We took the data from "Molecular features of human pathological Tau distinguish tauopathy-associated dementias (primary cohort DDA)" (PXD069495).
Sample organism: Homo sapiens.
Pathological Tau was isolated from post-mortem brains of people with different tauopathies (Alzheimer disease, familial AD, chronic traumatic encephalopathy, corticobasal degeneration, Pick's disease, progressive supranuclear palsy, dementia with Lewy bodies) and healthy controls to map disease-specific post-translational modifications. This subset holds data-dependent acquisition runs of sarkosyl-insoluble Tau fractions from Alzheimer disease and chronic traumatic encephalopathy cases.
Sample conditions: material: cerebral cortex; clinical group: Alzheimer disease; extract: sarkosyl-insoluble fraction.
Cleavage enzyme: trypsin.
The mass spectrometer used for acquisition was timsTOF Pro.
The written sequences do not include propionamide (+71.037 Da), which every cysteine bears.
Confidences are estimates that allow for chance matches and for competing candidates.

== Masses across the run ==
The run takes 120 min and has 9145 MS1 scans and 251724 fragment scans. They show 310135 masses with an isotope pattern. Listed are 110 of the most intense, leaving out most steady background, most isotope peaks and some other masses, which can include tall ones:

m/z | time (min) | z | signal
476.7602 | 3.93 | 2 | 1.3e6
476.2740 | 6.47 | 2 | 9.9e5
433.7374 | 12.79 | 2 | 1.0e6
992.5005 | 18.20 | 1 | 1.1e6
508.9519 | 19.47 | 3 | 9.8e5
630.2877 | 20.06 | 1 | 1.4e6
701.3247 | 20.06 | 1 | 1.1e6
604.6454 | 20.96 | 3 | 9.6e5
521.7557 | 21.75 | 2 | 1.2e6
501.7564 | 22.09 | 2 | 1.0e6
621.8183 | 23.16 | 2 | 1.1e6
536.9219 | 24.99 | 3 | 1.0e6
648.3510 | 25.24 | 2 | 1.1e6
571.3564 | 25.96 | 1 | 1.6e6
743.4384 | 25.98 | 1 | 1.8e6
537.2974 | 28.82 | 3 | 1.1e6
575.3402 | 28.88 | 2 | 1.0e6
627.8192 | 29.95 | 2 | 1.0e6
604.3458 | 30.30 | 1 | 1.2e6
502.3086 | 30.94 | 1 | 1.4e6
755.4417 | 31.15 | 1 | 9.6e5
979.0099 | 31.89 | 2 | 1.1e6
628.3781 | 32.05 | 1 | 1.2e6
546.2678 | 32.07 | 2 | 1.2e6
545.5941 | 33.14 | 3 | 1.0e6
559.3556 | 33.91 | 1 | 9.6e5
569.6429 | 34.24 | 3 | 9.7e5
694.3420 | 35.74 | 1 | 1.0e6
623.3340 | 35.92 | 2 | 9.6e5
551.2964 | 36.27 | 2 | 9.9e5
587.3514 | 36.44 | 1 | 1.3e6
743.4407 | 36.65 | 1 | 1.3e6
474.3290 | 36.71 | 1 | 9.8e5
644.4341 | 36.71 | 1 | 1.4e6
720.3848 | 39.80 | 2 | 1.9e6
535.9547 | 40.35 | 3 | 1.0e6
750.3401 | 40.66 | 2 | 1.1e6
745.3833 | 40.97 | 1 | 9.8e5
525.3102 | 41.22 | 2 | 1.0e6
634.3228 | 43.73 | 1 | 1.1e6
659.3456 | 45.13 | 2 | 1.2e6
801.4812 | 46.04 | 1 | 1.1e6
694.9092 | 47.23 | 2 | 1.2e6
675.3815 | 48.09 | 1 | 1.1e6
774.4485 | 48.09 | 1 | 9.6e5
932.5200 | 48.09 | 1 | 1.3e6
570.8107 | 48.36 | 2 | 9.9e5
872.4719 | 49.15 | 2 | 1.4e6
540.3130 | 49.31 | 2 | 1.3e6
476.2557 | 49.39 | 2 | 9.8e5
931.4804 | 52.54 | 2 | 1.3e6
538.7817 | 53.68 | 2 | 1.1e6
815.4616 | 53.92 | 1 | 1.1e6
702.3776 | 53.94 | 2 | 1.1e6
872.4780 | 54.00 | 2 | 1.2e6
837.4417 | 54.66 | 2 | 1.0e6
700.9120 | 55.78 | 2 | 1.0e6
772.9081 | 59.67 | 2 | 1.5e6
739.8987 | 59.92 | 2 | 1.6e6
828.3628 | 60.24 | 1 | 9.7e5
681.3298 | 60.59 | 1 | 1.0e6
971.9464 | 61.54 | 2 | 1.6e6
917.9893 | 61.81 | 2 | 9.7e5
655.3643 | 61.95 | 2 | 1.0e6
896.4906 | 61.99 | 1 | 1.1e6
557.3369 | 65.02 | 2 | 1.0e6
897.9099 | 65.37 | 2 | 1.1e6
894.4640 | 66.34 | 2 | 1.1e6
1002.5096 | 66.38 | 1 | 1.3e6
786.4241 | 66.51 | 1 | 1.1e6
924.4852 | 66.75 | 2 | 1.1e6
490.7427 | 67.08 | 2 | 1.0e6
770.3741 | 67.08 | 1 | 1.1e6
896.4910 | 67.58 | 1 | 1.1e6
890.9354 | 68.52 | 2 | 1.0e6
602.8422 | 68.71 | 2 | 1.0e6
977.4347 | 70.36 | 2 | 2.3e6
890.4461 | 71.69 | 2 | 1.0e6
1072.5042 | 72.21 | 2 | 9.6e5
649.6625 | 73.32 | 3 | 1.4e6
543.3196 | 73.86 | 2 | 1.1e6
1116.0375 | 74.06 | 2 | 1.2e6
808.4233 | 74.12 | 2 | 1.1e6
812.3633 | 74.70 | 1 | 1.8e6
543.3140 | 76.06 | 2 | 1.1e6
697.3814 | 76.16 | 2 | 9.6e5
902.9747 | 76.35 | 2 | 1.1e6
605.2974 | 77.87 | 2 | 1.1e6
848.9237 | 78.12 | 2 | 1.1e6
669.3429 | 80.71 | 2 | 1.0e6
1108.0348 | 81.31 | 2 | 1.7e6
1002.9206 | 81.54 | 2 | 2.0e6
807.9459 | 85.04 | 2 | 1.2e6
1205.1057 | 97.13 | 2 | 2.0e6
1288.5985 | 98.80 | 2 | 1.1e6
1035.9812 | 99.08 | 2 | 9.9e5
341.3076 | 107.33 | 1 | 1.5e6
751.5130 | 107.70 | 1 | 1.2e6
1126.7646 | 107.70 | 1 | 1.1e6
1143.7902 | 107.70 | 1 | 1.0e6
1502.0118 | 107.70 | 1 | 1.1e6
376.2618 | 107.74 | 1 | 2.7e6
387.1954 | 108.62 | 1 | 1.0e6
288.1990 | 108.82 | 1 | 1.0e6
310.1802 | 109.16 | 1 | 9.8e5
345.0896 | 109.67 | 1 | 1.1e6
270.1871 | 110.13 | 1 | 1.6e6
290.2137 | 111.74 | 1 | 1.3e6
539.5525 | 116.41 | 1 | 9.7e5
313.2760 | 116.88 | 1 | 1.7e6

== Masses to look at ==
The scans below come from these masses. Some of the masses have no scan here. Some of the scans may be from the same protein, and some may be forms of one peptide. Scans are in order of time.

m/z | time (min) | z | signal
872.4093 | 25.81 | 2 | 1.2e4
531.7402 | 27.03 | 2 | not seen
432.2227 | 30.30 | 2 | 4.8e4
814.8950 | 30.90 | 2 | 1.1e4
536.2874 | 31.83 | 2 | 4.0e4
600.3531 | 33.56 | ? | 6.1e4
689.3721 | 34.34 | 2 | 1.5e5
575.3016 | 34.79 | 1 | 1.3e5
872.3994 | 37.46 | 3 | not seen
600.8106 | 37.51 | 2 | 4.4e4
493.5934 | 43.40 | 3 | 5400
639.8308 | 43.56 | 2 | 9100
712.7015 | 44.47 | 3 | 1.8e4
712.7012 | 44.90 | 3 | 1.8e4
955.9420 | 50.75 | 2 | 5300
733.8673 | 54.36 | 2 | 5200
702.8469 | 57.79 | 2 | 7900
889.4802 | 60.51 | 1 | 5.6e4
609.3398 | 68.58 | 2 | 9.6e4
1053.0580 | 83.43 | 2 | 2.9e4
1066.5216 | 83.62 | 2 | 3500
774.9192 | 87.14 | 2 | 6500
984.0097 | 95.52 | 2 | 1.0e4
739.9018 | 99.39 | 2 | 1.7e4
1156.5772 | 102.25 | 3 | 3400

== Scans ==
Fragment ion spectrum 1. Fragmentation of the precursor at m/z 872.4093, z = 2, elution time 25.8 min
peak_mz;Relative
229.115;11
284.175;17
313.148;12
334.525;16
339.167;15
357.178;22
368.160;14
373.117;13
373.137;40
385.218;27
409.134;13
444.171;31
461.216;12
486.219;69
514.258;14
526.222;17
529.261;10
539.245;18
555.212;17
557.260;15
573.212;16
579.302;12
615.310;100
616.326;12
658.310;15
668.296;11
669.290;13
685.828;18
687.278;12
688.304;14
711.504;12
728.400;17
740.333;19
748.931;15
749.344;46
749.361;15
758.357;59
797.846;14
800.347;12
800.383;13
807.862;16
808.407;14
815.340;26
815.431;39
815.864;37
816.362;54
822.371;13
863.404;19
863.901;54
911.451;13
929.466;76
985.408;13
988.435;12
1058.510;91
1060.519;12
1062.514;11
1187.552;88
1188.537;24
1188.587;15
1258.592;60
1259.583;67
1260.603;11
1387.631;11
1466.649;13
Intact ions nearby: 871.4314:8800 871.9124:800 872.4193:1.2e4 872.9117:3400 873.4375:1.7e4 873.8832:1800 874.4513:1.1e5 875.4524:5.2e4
Shortlist:
1. IDQEAEENSLTETHK (0.99)
Peak annotations:
* 229.12 = b2
* 284.18 = y2
* 339.17 = b3-H2O
* 357.18 = b3
* 373.14 = internal DQE
* 385.22 = y3
* 444.17 = internal DQEA
* 486.22 = b4
* 514.26 = y4
* 529.26 = a5
* 539.25 = b5-H2O
* 557.26 = b5
* 615.31 = y5
* 668.30 = b6-H2O
* 728.40 = y6
* 749.34 = y13-H2O++
* 758.36 = y13++
* 815.34 = b7
* 815.43 = y7
* 815.86 = y14++
* 816.36 = y14++ isotope
* 863.40 = p-H2O++
* 863.90 = p-NH3++
* 911.45 = y8-H2O
* 929.47 = y8
* 1058.51 = y9
* 1187.55 = y10
* 1258.59 = y11
* 1387.63 = y12

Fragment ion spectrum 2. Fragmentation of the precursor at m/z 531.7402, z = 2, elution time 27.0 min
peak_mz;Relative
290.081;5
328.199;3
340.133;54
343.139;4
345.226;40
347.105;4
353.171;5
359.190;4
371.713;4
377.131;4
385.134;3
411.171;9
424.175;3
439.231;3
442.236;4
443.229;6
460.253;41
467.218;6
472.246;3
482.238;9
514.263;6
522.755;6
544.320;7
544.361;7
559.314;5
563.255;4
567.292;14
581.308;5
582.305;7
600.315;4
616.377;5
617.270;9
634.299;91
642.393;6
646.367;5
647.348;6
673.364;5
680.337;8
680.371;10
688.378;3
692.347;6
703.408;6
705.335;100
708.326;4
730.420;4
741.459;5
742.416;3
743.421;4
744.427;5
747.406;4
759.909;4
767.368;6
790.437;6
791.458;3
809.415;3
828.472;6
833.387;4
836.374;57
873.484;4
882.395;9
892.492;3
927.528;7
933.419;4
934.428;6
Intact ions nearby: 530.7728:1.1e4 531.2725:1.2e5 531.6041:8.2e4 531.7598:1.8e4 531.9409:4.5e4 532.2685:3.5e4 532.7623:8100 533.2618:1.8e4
Shortlist:
1. EPMACDGLR (0.99)
Peak annotations:
* 290.08 = internal CD
* 328.20 = y3-NH3
* 340.13 = b3-H2O
* 345.23 = y3
* 347.11 = internal CDG
* 353.17 = y6++
* 377.13 = internal MAC
* 411.17 = b4-H2O
* 442.24 = y4-H2O
* 443.23 = y4-NH3
* 460.25 = y4
* 467.22 = y8++
* 617.27 = y5-NH3
* 634.30 = y5
* 705.34 = y6
* 836.37 = y7
* 933.42 = y8

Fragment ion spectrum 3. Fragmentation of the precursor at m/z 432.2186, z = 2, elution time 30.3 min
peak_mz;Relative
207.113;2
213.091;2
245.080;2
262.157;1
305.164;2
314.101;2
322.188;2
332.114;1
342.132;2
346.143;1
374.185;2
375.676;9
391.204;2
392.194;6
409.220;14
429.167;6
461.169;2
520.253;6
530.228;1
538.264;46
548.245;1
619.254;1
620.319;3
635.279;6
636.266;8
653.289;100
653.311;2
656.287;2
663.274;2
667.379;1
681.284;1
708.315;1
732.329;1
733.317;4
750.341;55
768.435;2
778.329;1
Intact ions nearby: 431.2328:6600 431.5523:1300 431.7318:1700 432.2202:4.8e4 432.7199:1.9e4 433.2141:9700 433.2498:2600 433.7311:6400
Shortlist:
1. LPDESFR (0.95)
Peak annotations:
* 305.16 = y2-NH3
* 322.19 = y2
* 342.13 = internal PDE
* 375.68 = y6++
* 392.19 = y3-NH3
* 409.22 = y3
* 520.25 = y4-H2O
* 538.26 = y4
* 635.28 = y5-H2O
* 636.27 = y5-NH3
* 653.29 = y5
* 732.33 = y6-H2O
* 733.32 = y6-NH3
* 750.34 = y6

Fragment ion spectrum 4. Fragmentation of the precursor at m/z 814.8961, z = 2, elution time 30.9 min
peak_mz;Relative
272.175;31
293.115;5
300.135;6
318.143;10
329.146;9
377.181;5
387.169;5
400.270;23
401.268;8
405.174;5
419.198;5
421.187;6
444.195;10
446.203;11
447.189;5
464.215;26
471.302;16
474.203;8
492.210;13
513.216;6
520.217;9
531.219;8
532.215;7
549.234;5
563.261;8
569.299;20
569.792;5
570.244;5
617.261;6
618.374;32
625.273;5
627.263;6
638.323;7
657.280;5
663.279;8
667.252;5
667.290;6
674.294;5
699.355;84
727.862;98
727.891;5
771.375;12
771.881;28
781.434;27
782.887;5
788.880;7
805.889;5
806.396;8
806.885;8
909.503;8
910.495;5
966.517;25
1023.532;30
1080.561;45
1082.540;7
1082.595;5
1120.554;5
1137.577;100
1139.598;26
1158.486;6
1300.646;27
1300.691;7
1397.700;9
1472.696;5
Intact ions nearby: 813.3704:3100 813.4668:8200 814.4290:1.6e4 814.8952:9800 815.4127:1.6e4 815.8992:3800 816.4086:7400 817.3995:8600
Shortlist:
1. SSGPYGGGGQYFAKPR (0.99)
Peak annotations:
* 272.18 = y2
* 318.14 = internal GPY
* 329.15 = b4
* 400.27 = y3
* 464.22 = a5
* 471.30 = y4
* 474.20 = b5-H2O
* 492.21 = b5
* 531.22 = b6-H2O
* 549.23 = b6
* 569.30 = y11++
* 618.37 = y5
* 663.28 = b8
* 699.36 = y13++
* 727.86 = y14++
* 771.38 = y15++
* 781.43 = y6
* 805.89 = p-H2O++
* 806.40 = p-NH3++
* 909.50 = y7
* 966.52 = y8
* 1023.53 = y9
* 1080.56 = y10
* 1120.55 = y11-NH3
* 1137.58 = y11
* 1158.49 = b12
* 1300.65 = y12
* 1397.70 = y13

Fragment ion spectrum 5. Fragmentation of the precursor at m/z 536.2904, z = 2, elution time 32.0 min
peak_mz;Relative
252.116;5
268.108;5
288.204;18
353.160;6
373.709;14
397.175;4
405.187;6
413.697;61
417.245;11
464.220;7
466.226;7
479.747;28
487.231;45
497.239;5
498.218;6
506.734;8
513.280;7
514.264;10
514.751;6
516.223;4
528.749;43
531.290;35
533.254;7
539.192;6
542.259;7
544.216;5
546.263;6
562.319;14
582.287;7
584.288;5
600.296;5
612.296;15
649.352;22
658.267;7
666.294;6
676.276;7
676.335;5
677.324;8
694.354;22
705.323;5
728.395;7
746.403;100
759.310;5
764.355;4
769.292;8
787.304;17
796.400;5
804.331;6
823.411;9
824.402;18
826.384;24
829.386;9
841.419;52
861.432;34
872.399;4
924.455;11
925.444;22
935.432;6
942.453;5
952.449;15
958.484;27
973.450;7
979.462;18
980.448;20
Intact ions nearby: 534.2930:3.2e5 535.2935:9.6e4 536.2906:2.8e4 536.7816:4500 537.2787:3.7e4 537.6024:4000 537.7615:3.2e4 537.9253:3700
Shortlist:
1. IPDPSSINTK (0.99)
Peak annotations:
* 373.71 = y7++
* 397.18 = internal PDPS
* 479.75 = y9++
* 562.32 = y5
* 600.30 = internal PSSINT
* 649.35 = y6
* 728.40 = y7-H2O
* 746.40 = y7
* 861.43 = y8
* 958.48 = y9

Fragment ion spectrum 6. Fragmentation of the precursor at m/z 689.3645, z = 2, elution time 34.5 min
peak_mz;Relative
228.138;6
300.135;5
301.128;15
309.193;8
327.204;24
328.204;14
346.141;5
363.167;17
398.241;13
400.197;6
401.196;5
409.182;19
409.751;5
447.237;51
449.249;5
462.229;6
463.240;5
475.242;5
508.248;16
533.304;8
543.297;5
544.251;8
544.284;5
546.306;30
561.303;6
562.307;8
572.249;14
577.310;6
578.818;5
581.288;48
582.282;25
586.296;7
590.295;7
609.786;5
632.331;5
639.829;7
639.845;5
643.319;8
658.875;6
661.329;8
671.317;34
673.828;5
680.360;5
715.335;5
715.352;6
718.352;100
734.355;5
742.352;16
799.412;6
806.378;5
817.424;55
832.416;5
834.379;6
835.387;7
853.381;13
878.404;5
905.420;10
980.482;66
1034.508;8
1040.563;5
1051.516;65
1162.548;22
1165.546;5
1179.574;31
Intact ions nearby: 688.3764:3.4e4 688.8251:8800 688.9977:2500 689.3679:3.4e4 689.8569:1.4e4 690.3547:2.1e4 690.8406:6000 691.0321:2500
Shortlist:
1. VVQAYVGDVHYK (0.99)
Peak annotations:
* 301.13 = internal HY
* 309.19 = b3-H2O
* 327.20 = b3
* 363.17 = internal QAY
* 398.24 = b4
* 400.20 = internal VHY
* 409.18 = internal GDVH
* 447.24 = y3
* 543.30 = b5-H2O
* 544.28 = b5-NH3
* 546.31 = y4
* 561.30 = b5
* 581.29 = y10-H2O++
* 590.30 = y10++
* 639.83 = y11++
* 643.32 = y5-H2O
* 661.33 = y5
* 680.36 = p-H2O++
* 718.35 = y6
* 799.41 = y7-H2O
* 817.42 = y7
* 832.42 = b8
* 980.48 = y8
* 1034.51 = y9-NH3
* 1051.52 = y9
* 1162.55 = y10-NH3
* 1179.57 = y10

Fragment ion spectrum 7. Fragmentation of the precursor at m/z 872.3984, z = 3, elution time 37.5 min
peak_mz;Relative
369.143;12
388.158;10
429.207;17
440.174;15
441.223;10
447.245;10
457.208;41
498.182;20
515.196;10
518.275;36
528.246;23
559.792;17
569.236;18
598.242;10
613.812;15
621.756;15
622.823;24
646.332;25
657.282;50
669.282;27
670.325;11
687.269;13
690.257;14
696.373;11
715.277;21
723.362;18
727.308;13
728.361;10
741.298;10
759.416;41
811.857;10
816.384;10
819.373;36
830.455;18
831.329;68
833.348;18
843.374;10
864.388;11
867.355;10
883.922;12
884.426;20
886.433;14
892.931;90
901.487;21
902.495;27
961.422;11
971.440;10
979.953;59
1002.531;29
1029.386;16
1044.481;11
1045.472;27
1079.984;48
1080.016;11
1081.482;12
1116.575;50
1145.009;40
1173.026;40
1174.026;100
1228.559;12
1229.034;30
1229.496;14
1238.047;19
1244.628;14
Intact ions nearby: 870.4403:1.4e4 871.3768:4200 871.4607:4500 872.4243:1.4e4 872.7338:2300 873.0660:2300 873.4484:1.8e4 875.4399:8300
Shortlist:
1. AAQGEAECPGGEAEQGGTAAIQAHYK (0.99)
Peak annotations:
* 429.21 = a5
* 440.17 = b5-NH3
* 457.21 = b5
* 518.28 = y4
* 528.25 = b6
* 613.81 = y12-H2O++
* 622.82 = y12++
* 646.33 = y5
* 657.28 = b7
* 759.42 = y6
* 830.46 = y7
* 831.33 = b8
* 883.92 = y18-H2O++
* 884.43 = y18-NH3++
* 892.93 = y18++
* 901.49 = y8
* 971.44 = y19-NH3++
* 979.95 = y19++
* 1002.53 = y9
* 1044.48 = y20++
* 1079.98 = y21++
* 1116.58 = y11
* 1145.01 = b24-NH3++
* 1173.03 = y23++
* 1228.56 = y24-NH3++
* 1244.63 = y12

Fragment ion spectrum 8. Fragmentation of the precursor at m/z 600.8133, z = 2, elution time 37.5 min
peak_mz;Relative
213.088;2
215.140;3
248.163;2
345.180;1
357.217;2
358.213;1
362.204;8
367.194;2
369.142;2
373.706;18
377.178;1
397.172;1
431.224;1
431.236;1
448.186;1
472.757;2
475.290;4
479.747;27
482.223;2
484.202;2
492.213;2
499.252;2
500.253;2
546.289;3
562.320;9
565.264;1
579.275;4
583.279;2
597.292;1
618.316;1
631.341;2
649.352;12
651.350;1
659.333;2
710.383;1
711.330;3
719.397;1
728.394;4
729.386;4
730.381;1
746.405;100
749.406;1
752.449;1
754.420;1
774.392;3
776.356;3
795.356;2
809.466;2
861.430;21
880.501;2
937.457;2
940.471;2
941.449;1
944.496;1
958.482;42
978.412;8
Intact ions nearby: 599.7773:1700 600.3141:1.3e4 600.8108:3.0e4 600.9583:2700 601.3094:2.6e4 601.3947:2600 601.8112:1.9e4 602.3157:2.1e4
Relative to scan 5, the neutral mass is about 129.05 Da heavier. The peaks in common include scan 5's y5, y6, y7, y7++, y8, y9 and y9++.
Shortlist:
1. EIPDPSSINTK (0.99)
Peak annotations:
* 213.09 = internal PD
* 215.14 = a2
* 248.16 = y2
* 345.18 = y3-NH3
* 362.20 = y3
* 373.71 = y7++
* 397.17 = internal PDPS
* 431.22 = y8++
* 475.29 = y4
* 479.75 = y9++
* 484.20 = internal PDPSS
* 499.25 = internal PSSIN
* 562.32 = y5
* 597.29 = internal PDPSSI
* 631.34 = y6-H2O
* 649.35 = y6
* 728.39 = y7-H2O
* 729.39 = y7-NH3
* 746.41 = y7
* 861.43 = y8
* 940.47 = y9-H2O
* 941.45 = y9-NH3
* 958.48 = y9

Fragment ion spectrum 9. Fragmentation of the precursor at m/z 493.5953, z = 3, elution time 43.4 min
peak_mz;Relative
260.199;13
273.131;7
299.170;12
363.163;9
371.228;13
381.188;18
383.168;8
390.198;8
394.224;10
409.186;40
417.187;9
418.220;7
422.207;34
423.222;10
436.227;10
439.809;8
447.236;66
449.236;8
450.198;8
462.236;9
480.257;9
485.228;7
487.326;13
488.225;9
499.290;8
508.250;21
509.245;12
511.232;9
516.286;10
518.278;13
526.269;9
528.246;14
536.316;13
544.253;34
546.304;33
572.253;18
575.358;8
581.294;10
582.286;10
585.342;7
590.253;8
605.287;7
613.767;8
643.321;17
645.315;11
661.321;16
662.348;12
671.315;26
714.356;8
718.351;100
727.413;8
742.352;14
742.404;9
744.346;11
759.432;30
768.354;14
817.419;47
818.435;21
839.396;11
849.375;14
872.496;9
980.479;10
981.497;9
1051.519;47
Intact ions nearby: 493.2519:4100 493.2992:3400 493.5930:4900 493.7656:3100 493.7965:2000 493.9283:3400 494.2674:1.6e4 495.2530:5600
Relative to scan 6, the neutral mass is about 101.05 Da heavier. Recurring here: scan 6's y3, y4, y5, y6, y7, y8 and y9. Moved by the same mass: that scan's b4 to 499.29 (b5 here), b5 to 662.35 (b6 here).
Shortlist:
1. TVVQAYVGDVHYK (0.99)
Peak annotations:
* 299.17 = internal VQA
* 363.16 = internal QAY
* 409.19 = internal GDVH
* 447.24 = y3
* 462.24 = internal VQAY
* 499.29 = b5
* 526.27 = y9++
* 546.30 = y4
* 581.29 = y10-H2O++
* 643.32 = y5-H2O
* 645.32 = b6-NH3
* 661.32 = y5
* 662.35 = b6
* 718.35 = y6
* 817.42 = y7
* 818.44 = b8
* 980.48 = y8
* 1051.52 = y9

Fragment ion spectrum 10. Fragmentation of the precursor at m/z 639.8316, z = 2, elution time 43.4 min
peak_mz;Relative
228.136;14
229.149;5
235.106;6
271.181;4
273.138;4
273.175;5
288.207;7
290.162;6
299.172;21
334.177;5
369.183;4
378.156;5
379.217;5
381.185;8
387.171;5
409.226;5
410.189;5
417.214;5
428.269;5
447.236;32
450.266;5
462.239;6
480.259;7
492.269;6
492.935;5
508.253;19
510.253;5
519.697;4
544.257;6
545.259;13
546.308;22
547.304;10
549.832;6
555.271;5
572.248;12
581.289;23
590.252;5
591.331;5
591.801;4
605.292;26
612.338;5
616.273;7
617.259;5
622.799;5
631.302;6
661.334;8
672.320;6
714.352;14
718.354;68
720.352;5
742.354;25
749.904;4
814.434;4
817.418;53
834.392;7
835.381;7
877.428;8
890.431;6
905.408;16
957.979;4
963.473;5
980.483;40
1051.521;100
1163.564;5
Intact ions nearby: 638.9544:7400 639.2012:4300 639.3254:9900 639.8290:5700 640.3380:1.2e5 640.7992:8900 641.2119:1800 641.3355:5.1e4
Relative to scan 6, the neutral mass is about 99.07 Da lighter. Recurring here: that scan's y3, y4, y5, y6, y7, y8 and y9. Shifted by that mass: that scan's b3 to 228.14 (b2 here), b4 to 299.17 (b3 here), b5 to 462.24 (b4 here).
Shortlist:
1. VQAYVGDVHYK (0.99)
Peak annotations:
* 228.14 = b2
* 271.18 = a3
* 299.17 = b3
* 334.18 = internal AYV
* 447.24 = y3
* 462.24 = b4
* 546.31 = y4
* 581.29 = y10-H2O++
* 631.30 = p-NH3++
* 661.33 = y5
* 718.35 = y6
* 817.42 = y7
* 963.47 = y8-NH3
* 980.48 = y8
* 1051.52 = y9

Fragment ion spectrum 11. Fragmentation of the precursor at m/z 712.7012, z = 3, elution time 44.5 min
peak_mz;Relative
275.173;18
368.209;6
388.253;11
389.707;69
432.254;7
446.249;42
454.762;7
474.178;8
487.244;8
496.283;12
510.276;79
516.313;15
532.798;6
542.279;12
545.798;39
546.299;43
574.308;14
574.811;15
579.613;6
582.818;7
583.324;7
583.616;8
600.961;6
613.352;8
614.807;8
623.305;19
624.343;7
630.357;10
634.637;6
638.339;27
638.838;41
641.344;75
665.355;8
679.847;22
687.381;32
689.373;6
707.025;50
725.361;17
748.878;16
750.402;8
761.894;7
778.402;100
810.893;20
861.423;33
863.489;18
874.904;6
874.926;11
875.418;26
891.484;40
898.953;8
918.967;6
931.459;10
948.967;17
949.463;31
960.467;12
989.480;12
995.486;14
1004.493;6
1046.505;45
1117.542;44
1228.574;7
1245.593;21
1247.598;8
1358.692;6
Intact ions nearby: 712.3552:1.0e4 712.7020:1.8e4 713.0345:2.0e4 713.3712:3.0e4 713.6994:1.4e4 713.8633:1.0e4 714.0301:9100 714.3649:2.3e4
Shortlist:
1. M[+15.9949]REIVLTQTGQCGNQIGAK as its M+2 isotope (0.90)
Peak annotations:
* 275.17 = y3
* 388.25 = y4
* 516.31 = y5
* 630.36 = y6
* 687.38 = y7
* 861.42 = y8
* 989.48 = y9
* 1046.51 = y10

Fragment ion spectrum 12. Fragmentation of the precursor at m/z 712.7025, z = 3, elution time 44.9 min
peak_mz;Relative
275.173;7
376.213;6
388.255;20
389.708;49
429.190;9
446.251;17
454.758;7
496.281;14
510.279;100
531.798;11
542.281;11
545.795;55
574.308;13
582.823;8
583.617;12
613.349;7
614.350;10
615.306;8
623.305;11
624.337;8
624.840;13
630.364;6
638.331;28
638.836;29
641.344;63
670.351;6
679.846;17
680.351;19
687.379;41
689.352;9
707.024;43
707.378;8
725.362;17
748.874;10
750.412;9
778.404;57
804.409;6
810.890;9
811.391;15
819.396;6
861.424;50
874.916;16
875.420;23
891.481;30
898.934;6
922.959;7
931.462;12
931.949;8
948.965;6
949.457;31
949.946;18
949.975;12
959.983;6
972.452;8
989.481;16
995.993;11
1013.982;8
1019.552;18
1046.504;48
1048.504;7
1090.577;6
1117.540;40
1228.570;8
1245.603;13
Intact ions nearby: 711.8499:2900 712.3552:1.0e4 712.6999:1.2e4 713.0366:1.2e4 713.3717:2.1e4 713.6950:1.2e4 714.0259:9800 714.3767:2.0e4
Shortlist:
1. M[+15.9949]REIVLTQTGQCGNQIGAK as its M+2 isotope (0.90)
Peak annotations:
* 275.17 = y3
* 388.26 = y4
* 670.35 = y7-NH3
* 687.38 = y7
* 861.42 = y8
* 972.45 = y9-NH3
* 989.48 = y9
* 1046.50 = y10

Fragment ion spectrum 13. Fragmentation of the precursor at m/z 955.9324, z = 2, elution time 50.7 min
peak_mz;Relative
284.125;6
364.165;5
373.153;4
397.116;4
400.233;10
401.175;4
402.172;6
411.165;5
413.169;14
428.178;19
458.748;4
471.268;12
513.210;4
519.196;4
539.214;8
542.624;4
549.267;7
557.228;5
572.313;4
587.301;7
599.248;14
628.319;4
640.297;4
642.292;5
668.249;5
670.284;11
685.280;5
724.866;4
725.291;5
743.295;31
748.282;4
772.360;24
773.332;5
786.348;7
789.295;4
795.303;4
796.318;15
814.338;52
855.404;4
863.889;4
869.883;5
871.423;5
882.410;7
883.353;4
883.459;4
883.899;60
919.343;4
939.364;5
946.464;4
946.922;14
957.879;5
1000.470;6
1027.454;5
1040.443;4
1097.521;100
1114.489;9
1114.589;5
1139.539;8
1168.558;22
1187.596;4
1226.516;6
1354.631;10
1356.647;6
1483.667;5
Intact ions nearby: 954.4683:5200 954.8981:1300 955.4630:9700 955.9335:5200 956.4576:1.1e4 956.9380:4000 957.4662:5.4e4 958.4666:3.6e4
Shortlist:
1. GSPGEEWAPEVGEDAPQR (0.99)
Peak annotations:
* 284.13 = internal PGE
* 400.23 = y3
* 413.17 = internal PGEE
* 428.18 = b5
* 471.27 = y4
* 539.21 = b6-H2O
* 549.27 = y10++
* 557.23 = b6
* 599.25 = internal PGEEW
* 670.28 = internal PGEEWA
* 725.29 = b7-H2O
* 743.30 = b7
* 772.36 = y7
* 796.32 = b8-H2O
* 814.34 = b8
* 871.42 = y8
* 883.90 = y16++
* 946.92 = p-H2O++
* 1000.47 = y9
* 1040.44 = b10
* 1097.52 = y10
* 1168.56 = y11
* 1354.63 = y12
* 1483.67 = y13

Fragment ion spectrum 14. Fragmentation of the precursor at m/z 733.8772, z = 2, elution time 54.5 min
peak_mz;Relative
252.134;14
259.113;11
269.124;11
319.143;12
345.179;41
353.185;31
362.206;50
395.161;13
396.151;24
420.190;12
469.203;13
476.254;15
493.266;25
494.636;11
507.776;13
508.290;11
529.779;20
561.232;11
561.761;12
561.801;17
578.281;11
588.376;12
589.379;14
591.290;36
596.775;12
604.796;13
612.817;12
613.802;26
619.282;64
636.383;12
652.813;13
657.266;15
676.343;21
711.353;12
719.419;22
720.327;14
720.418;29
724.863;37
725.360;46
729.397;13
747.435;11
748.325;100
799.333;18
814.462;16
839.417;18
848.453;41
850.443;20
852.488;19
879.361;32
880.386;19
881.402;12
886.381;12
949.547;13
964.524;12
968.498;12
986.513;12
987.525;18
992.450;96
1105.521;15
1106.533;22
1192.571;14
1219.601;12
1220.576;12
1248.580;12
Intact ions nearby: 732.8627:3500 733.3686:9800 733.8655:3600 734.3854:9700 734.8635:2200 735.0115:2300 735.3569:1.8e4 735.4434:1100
Shortlist:
1. [-17.0265]-QLQEHEMLLNTK (0.99)
Peak annotations:
* 345.18 = y3-NH3
* 353.19 = b3
* 362.21 = y3
* 396.15 = internal EHE
* 493.27 = y8++
* 588.38 = y5
* 591.29 = a5
* 612.82 = y10-H2O++
* 619.28 = b5
* 719.42 = y6
* 724.86 = p-H2O++
* 725.36 = p-NH3++
* 748.33 = b6
* 848.45 = y7
* 879.36 = b7
* 968.50 = y8-NH3
* 992.45 = b8
* 1105.52 = b9
* 1219.60 = b10

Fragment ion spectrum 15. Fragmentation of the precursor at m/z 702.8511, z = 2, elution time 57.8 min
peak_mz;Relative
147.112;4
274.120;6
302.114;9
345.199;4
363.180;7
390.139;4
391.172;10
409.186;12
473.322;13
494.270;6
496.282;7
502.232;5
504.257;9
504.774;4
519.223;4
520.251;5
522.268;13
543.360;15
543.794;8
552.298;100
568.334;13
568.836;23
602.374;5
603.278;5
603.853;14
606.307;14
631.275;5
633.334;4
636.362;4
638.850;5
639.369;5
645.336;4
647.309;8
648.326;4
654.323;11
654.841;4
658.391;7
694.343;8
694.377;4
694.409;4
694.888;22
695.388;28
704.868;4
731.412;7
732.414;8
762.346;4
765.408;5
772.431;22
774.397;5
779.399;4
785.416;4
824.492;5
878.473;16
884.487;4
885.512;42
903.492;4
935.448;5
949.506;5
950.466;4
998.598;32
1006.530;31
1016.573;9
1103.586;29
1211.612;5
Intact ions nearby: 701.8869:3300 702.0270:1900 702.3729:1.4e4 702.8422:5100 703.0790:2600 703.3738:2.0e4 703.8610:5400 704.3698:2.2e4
Shortlist:
1. DWPGAFEEGLKR (0.99)
Peak annotations:
* 274.12 = a2
* 302.11 = b2
* 473.32 = y4
* 502.23 = internal PGAFE
* 552.30 = y10++
* 602.37 = y5
* 631.28 = internal PGAFEE
* 645.34 = y11++
* 694.34 = p-NH3++
* 731.41 = y6
* 878.47 = y7
* 949.51 = y8
* 1006.53 = y9
* 1103.59 = y10

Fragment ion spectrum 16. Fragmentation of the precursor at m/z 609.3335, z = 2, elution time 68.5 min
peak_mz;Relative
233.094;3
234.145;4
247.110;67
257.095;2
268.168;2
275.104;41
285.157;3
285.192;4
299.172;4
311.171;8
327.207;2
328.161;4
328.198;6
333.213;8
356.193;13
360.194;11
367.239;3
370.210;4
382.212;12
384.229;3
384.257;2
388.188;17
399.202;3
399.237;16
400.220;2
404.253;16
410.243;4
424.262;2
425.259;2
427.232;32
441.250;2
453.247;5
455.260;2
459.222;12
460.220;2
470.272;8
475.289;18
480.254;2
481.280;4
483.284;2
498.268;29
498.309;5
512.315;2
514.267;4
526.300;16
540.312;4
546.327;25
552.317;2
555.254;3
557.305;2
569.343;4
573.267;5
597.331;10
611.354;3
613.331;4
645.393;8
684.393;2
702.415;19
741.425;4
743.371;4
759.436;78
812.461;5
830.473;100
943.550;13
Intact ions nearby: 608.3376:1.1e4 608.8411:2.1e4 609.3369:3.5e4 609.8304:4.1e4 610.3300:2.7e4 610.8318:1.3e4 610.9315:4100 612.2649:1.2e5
Shortlist: no confident match

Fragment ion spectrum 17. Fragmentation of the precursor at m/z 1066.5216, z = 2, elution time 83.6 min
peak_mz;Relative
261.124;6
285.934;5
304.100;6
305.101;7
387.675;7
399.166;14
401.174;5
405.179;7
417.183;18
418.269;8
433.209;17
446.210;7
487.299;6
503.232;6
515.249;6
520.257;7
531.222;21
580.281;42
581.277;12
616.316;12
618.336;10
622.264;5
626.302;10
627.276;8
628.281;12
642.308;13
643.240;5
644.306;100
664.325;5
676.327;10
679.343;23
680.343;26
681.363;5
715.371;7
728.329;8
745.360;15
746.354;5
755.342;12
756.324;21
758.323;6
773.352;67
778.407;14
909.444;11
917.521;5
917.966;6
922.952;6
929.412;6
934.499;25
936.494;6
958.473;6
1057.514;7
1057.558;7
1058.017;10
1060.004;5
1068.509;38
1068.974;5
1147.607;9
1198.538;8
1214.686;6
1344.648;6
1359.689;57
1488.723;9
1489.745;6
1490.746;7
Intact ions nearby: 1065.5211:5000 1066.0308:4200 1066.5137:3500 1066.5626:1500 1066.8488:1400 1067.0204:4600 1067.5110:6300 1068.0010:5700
Shortlist:
1. SVDKDPMLLSGTHVM[+15.9949]EGSGR (0.55)
Peak annotations:
* 642.31 = b6
* 680.34 = y13++
* 745.36 = a7
* 755.34 = b7-H2O
* 756.32 = b7-NH3
* 773.35 = b7
* 1057.51 = p-H2O++
* 1058.02 = p-NH3++
* 1359.69 = y13

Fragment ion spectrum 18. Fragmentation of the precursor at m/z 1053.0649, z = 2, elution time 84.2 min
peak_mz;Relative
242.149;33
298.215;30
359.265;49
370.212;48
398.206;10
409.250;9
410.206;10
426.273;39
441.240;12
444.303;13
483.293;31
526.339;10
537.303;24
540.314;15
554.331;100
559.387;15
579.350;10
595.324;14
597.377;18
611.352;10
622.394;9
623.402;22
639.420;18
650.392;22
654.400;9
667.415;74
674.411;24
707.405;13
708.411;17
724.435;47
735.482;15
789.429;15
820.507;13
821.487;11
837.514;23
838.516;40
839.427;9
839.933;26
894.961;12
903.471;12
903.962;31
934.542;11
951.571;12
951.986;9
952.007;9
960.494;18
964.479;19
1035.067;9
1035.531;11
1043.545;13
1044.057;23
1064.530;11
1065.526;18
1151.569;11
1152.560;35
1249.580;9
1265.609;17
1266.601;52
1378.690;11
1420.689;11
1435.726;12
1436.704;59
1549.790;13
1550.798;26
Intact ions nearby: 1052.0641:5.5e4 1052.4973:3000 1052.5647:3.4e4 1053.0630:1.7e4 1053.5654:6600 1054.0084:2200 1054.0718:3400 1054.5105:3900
Shortlist: unknown
Seems to contain ions of: AILQQLGLNSTCDDSILVK, 2+, precursor 1051.56. Ions: b3 298.22, y3 359.27, b4 426.27, b5 554.33, b6 667.42, y6 674.41, b7 724.44, b8 837.51, y9 1064.53, y10 1151.57, y11 1265.61, y12 1378.69

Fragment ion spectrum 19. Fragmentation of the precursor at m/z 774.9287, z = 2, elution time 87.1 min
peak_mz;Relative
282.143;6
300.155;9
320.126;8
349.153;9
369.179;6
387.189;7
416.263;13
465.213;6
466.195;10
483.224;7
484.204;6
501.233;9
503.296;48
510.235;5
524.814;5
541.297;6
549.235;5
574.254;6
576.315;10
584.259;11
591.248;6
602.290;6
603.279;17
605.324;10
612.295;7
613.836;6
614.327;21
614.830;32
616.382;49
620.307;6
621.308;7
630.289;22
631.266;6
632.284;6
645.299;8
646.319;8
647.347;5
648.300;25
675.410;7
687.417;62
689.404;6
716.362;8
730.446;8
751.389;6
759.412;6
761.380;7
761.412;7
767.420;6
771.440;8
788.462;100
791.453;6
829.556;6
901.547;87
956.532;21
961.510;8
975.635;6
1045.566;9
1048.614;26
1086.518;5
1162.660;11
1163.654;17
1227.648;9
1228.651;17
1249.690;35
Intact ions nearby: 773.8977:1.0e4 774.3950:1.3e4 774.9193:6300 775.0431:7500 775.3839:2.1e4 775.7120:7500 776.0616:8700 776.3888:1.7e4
Shortlist:
1. EAVSNFLTALSLQR (0.99)
Peak annotations:
* 282.14 = b3-H2O
* 300.16 = b3
* 349.15 = internal SNF
* 369.18 = b4-H2O
* 387.19 = b4
* 416.26 = y3
* 483.22 = b5-H2O
* 484.20 = b5-NH3
* 501.23 = b5
* 503.30 = y4
* 524.81 = y9++
* 616.38 = y5
* 620.31 = a6
* 630.29 = b6-H2O
* 631.27 = b6-NH3
* 648.30 = b6
* 687.42 = y6
* 761.38 = b7
* 771.44 = y7-NH3
* 788.46 = y7
* 901.55 = y8
* 1048.61 = y9
* 1162.66 = y10
* 1228.65 = b12-H2O
* 1249.69 = y11

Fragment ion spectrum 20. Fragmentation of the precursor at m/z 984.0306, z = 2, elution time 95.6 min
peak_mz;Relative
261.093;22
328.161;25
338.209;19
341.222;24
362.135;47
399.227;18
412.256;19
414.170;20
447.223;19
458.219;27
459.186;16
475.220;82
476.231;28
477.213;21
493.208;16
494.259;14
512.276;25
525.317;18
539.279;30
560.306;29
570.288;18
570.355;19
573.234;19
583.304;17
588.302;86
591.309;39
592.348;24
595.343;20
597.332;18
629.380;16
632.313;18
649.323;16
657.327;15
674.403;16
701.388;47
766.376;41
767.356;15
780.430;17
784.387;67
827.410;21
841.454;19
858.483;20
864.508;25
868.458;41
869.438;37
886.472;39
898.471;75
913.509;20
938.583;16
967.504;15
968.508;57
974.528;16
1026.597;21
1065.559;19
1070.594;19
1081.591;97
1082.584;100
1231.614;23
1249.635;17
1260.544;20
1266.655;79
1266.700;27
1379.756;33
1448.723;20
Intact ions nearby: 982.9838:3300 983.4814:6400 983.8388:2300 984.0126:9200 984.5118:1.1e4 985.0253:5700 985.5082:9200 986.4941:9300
Shortlist:
1. TMELLINAIAINSAYTTK (0.99)
Peak annotations:
* 261.09 = internal ME
* 362.14 = b3
* 412.26 = internal LINA
* 475.22 = b4
* 494.26 = y4-H2O
* 512.28 = y4
* 570.29 = b5-H2O
* 583.30 = y5
* 588.30 = b5
* 701.39 = b6
* 766.38 = y7-H2O
* 767.36 = y7-NH3
* 784.39 = y7
* 858.48 = a8
* 868.46 = b8-H2O
* 869.44 = b8-NH3
* 886.47 = b8
* 968.51 = y9
* 1070.59 = b10
* 1081.59 = y10
* 1249.64 = y12-NH3
* 1266.66 = y12
* 1379.76 = y13

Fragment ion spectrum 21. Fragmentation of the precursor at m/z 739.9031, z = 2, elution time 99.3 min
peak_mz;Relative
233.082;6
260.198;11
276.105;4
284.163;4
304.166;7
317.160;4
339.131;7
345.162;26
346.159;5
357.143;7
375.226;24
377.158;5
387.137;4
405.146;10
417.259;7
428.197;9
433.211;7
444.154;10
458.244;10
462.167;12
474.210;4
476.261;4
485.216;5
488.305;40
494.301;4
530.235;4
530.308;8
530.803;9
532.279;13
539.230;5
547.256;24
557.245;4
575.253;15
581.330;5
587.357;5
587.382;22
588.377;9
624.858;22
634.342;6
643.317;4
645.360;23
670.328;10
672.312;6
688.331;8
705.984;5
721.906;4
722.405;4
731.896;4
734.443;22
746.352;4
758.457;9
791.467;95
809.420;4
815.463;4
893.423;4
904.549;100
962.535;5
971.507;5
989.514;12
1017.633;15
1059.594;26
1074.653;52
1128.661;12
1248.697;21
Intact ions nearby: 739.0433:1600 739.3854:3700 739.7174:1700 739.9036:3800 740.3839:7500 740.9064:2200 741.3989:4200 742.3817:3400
Shortlist:
1. TECGLLGFVLDLK (0.99)
Peak annotations:
* 260.20 = y2
* 304.17 = internal GFV
* 345.16 = internal CGL
* 375.23 = y3
* 387.14 = b3-H2O
* 405.15 = b3
* 444.15 = b4-H2O
* 458.24 = internal CGLL
* 462.17 = b4
* 488.31 = y4
* 547.26 = a5
* 557.25 = b5-H2O
* 575.25 = b5
* 587.38 = y5
* 624.86 = y11++
* 670.33 = b6-H2O
* 688.33 = b6
* 734.44 = y6
* 791.47 = y7
* 904.55 = y8
* 1017.63 = y9
* 1074.65 = y10
* 1248.70 = y11

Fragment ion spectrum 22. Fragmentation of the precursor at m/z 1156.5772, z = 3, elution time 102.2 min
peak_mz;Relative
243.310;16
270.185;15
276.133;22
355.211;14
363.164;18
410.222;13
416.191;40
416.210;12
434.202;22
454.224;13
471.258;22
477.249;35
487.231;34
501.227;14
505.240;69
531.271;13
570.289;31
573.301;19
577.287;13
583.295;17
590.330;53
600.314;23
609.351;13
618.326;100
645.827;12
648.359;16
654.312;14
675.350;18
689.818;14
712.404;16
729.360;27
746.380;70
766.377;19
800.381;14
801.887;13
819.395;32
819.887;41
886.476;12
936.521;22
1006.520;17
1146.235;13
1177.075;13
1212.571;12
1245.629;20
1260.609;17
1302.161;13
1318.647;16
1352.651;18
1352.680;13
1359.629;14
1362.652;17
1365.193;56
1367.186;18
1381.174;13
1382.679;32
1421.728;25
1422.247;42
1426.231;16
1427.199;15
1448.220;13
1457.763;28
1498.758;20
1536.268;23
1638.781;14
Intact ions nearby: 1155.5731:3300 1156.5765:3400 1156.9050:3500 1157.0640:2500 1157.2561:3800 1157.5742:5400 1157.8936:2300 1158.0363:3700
Shortlist: unidentified

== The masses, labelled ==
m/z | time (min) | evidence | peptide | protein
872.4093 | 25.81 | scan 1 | IDQEAEENSLTETHK | FMN2
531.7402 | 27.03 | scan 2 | EPMACDGLR | ATP2B2 (or a close relative)
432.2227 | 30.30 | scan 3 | LPDESFR | ATP2B2
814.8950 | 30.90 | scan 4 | SSGPYGGGGQYFAKPR | HNRNPA1
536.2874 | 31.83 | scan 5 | IPDPSSINTK | ATP2B2
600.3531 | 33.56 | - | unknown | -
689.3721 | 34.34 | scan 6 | VVQAYVGDVHYK | ATP2B2
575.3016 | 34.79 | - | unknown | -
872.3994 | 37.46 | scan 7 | AAQGEAECPGGEAEQGGTAAIQAHYK | SOX10
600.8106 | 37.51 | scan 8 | EIPDPSSINTK | ATP2B2
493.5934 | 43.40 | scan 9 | TVVQAYVGDVHYK | ATP2B2
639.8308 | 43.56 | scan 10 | VQAYVGDVHYK | ATP2B2
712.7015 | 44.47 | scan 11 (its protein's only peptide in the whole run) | M[+15.9949]REIVLTQTGQCGNQIGAK as its M+2 isotope | TUBB8B (rests on one peptide)
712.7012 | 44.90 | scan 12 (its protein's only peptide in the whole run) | M[+15.9949]REIVLTQTGQCGNQIGAK as its M+2 isotope | TUBB8B (rests on one peptide)
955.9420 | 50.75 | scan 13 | GSPGEEWAPEVGEDAPQR | FMN2
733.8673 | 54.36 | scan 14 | [-17.0265]-QLQEHEMLLNTK | KRT222 (or a close relative)
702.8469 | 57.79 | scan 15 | DWPGAFEEGLKR | PEX5L
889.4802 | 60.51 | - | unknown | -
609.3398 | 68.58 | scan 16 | unknown | -
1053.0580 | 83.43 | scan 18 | unknown | -
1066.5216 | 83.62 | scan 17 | SVDKDPMLLSGTHVM[+15.9949]EGSGR (uncertain) | ATP2B2, if the peptide is right
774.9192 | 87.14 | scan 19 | EAVSNFLTALSLQR | PEX5L
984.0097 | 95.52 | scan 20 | TMELLINAIAINSAYTTK | ATP2B2
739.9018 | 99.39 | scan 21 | TECGLLGFVLDLK | ATP2B2
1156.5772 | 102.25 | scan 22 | unknown | -

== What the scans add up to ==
- Scans 1 and 13: 2 peptides of Formin-2 (FMN2, Q9NZ56). These scans cover residues 360-377 and 1622-1636 of its 1722 residues.
- Scans 2, 3, 5, 6, 8, 9, 10, 20 and 21: 9 peptides of Plasma membrane calcium-transporting ATPase 2 (ATP2B2, Q01814). These scans cover residues 510-551, 569-581, 615-621 and 662-670 of its 1243 residues. 1 of the peptides could also come from a close relative. Scan 17 may belong here too.
- Scans 15 and 19: 2 peptides of PEX5-related protein (PEX5L, Q8IYB4). These scans cover residues 325-336 and 560-573 of its 626 residues.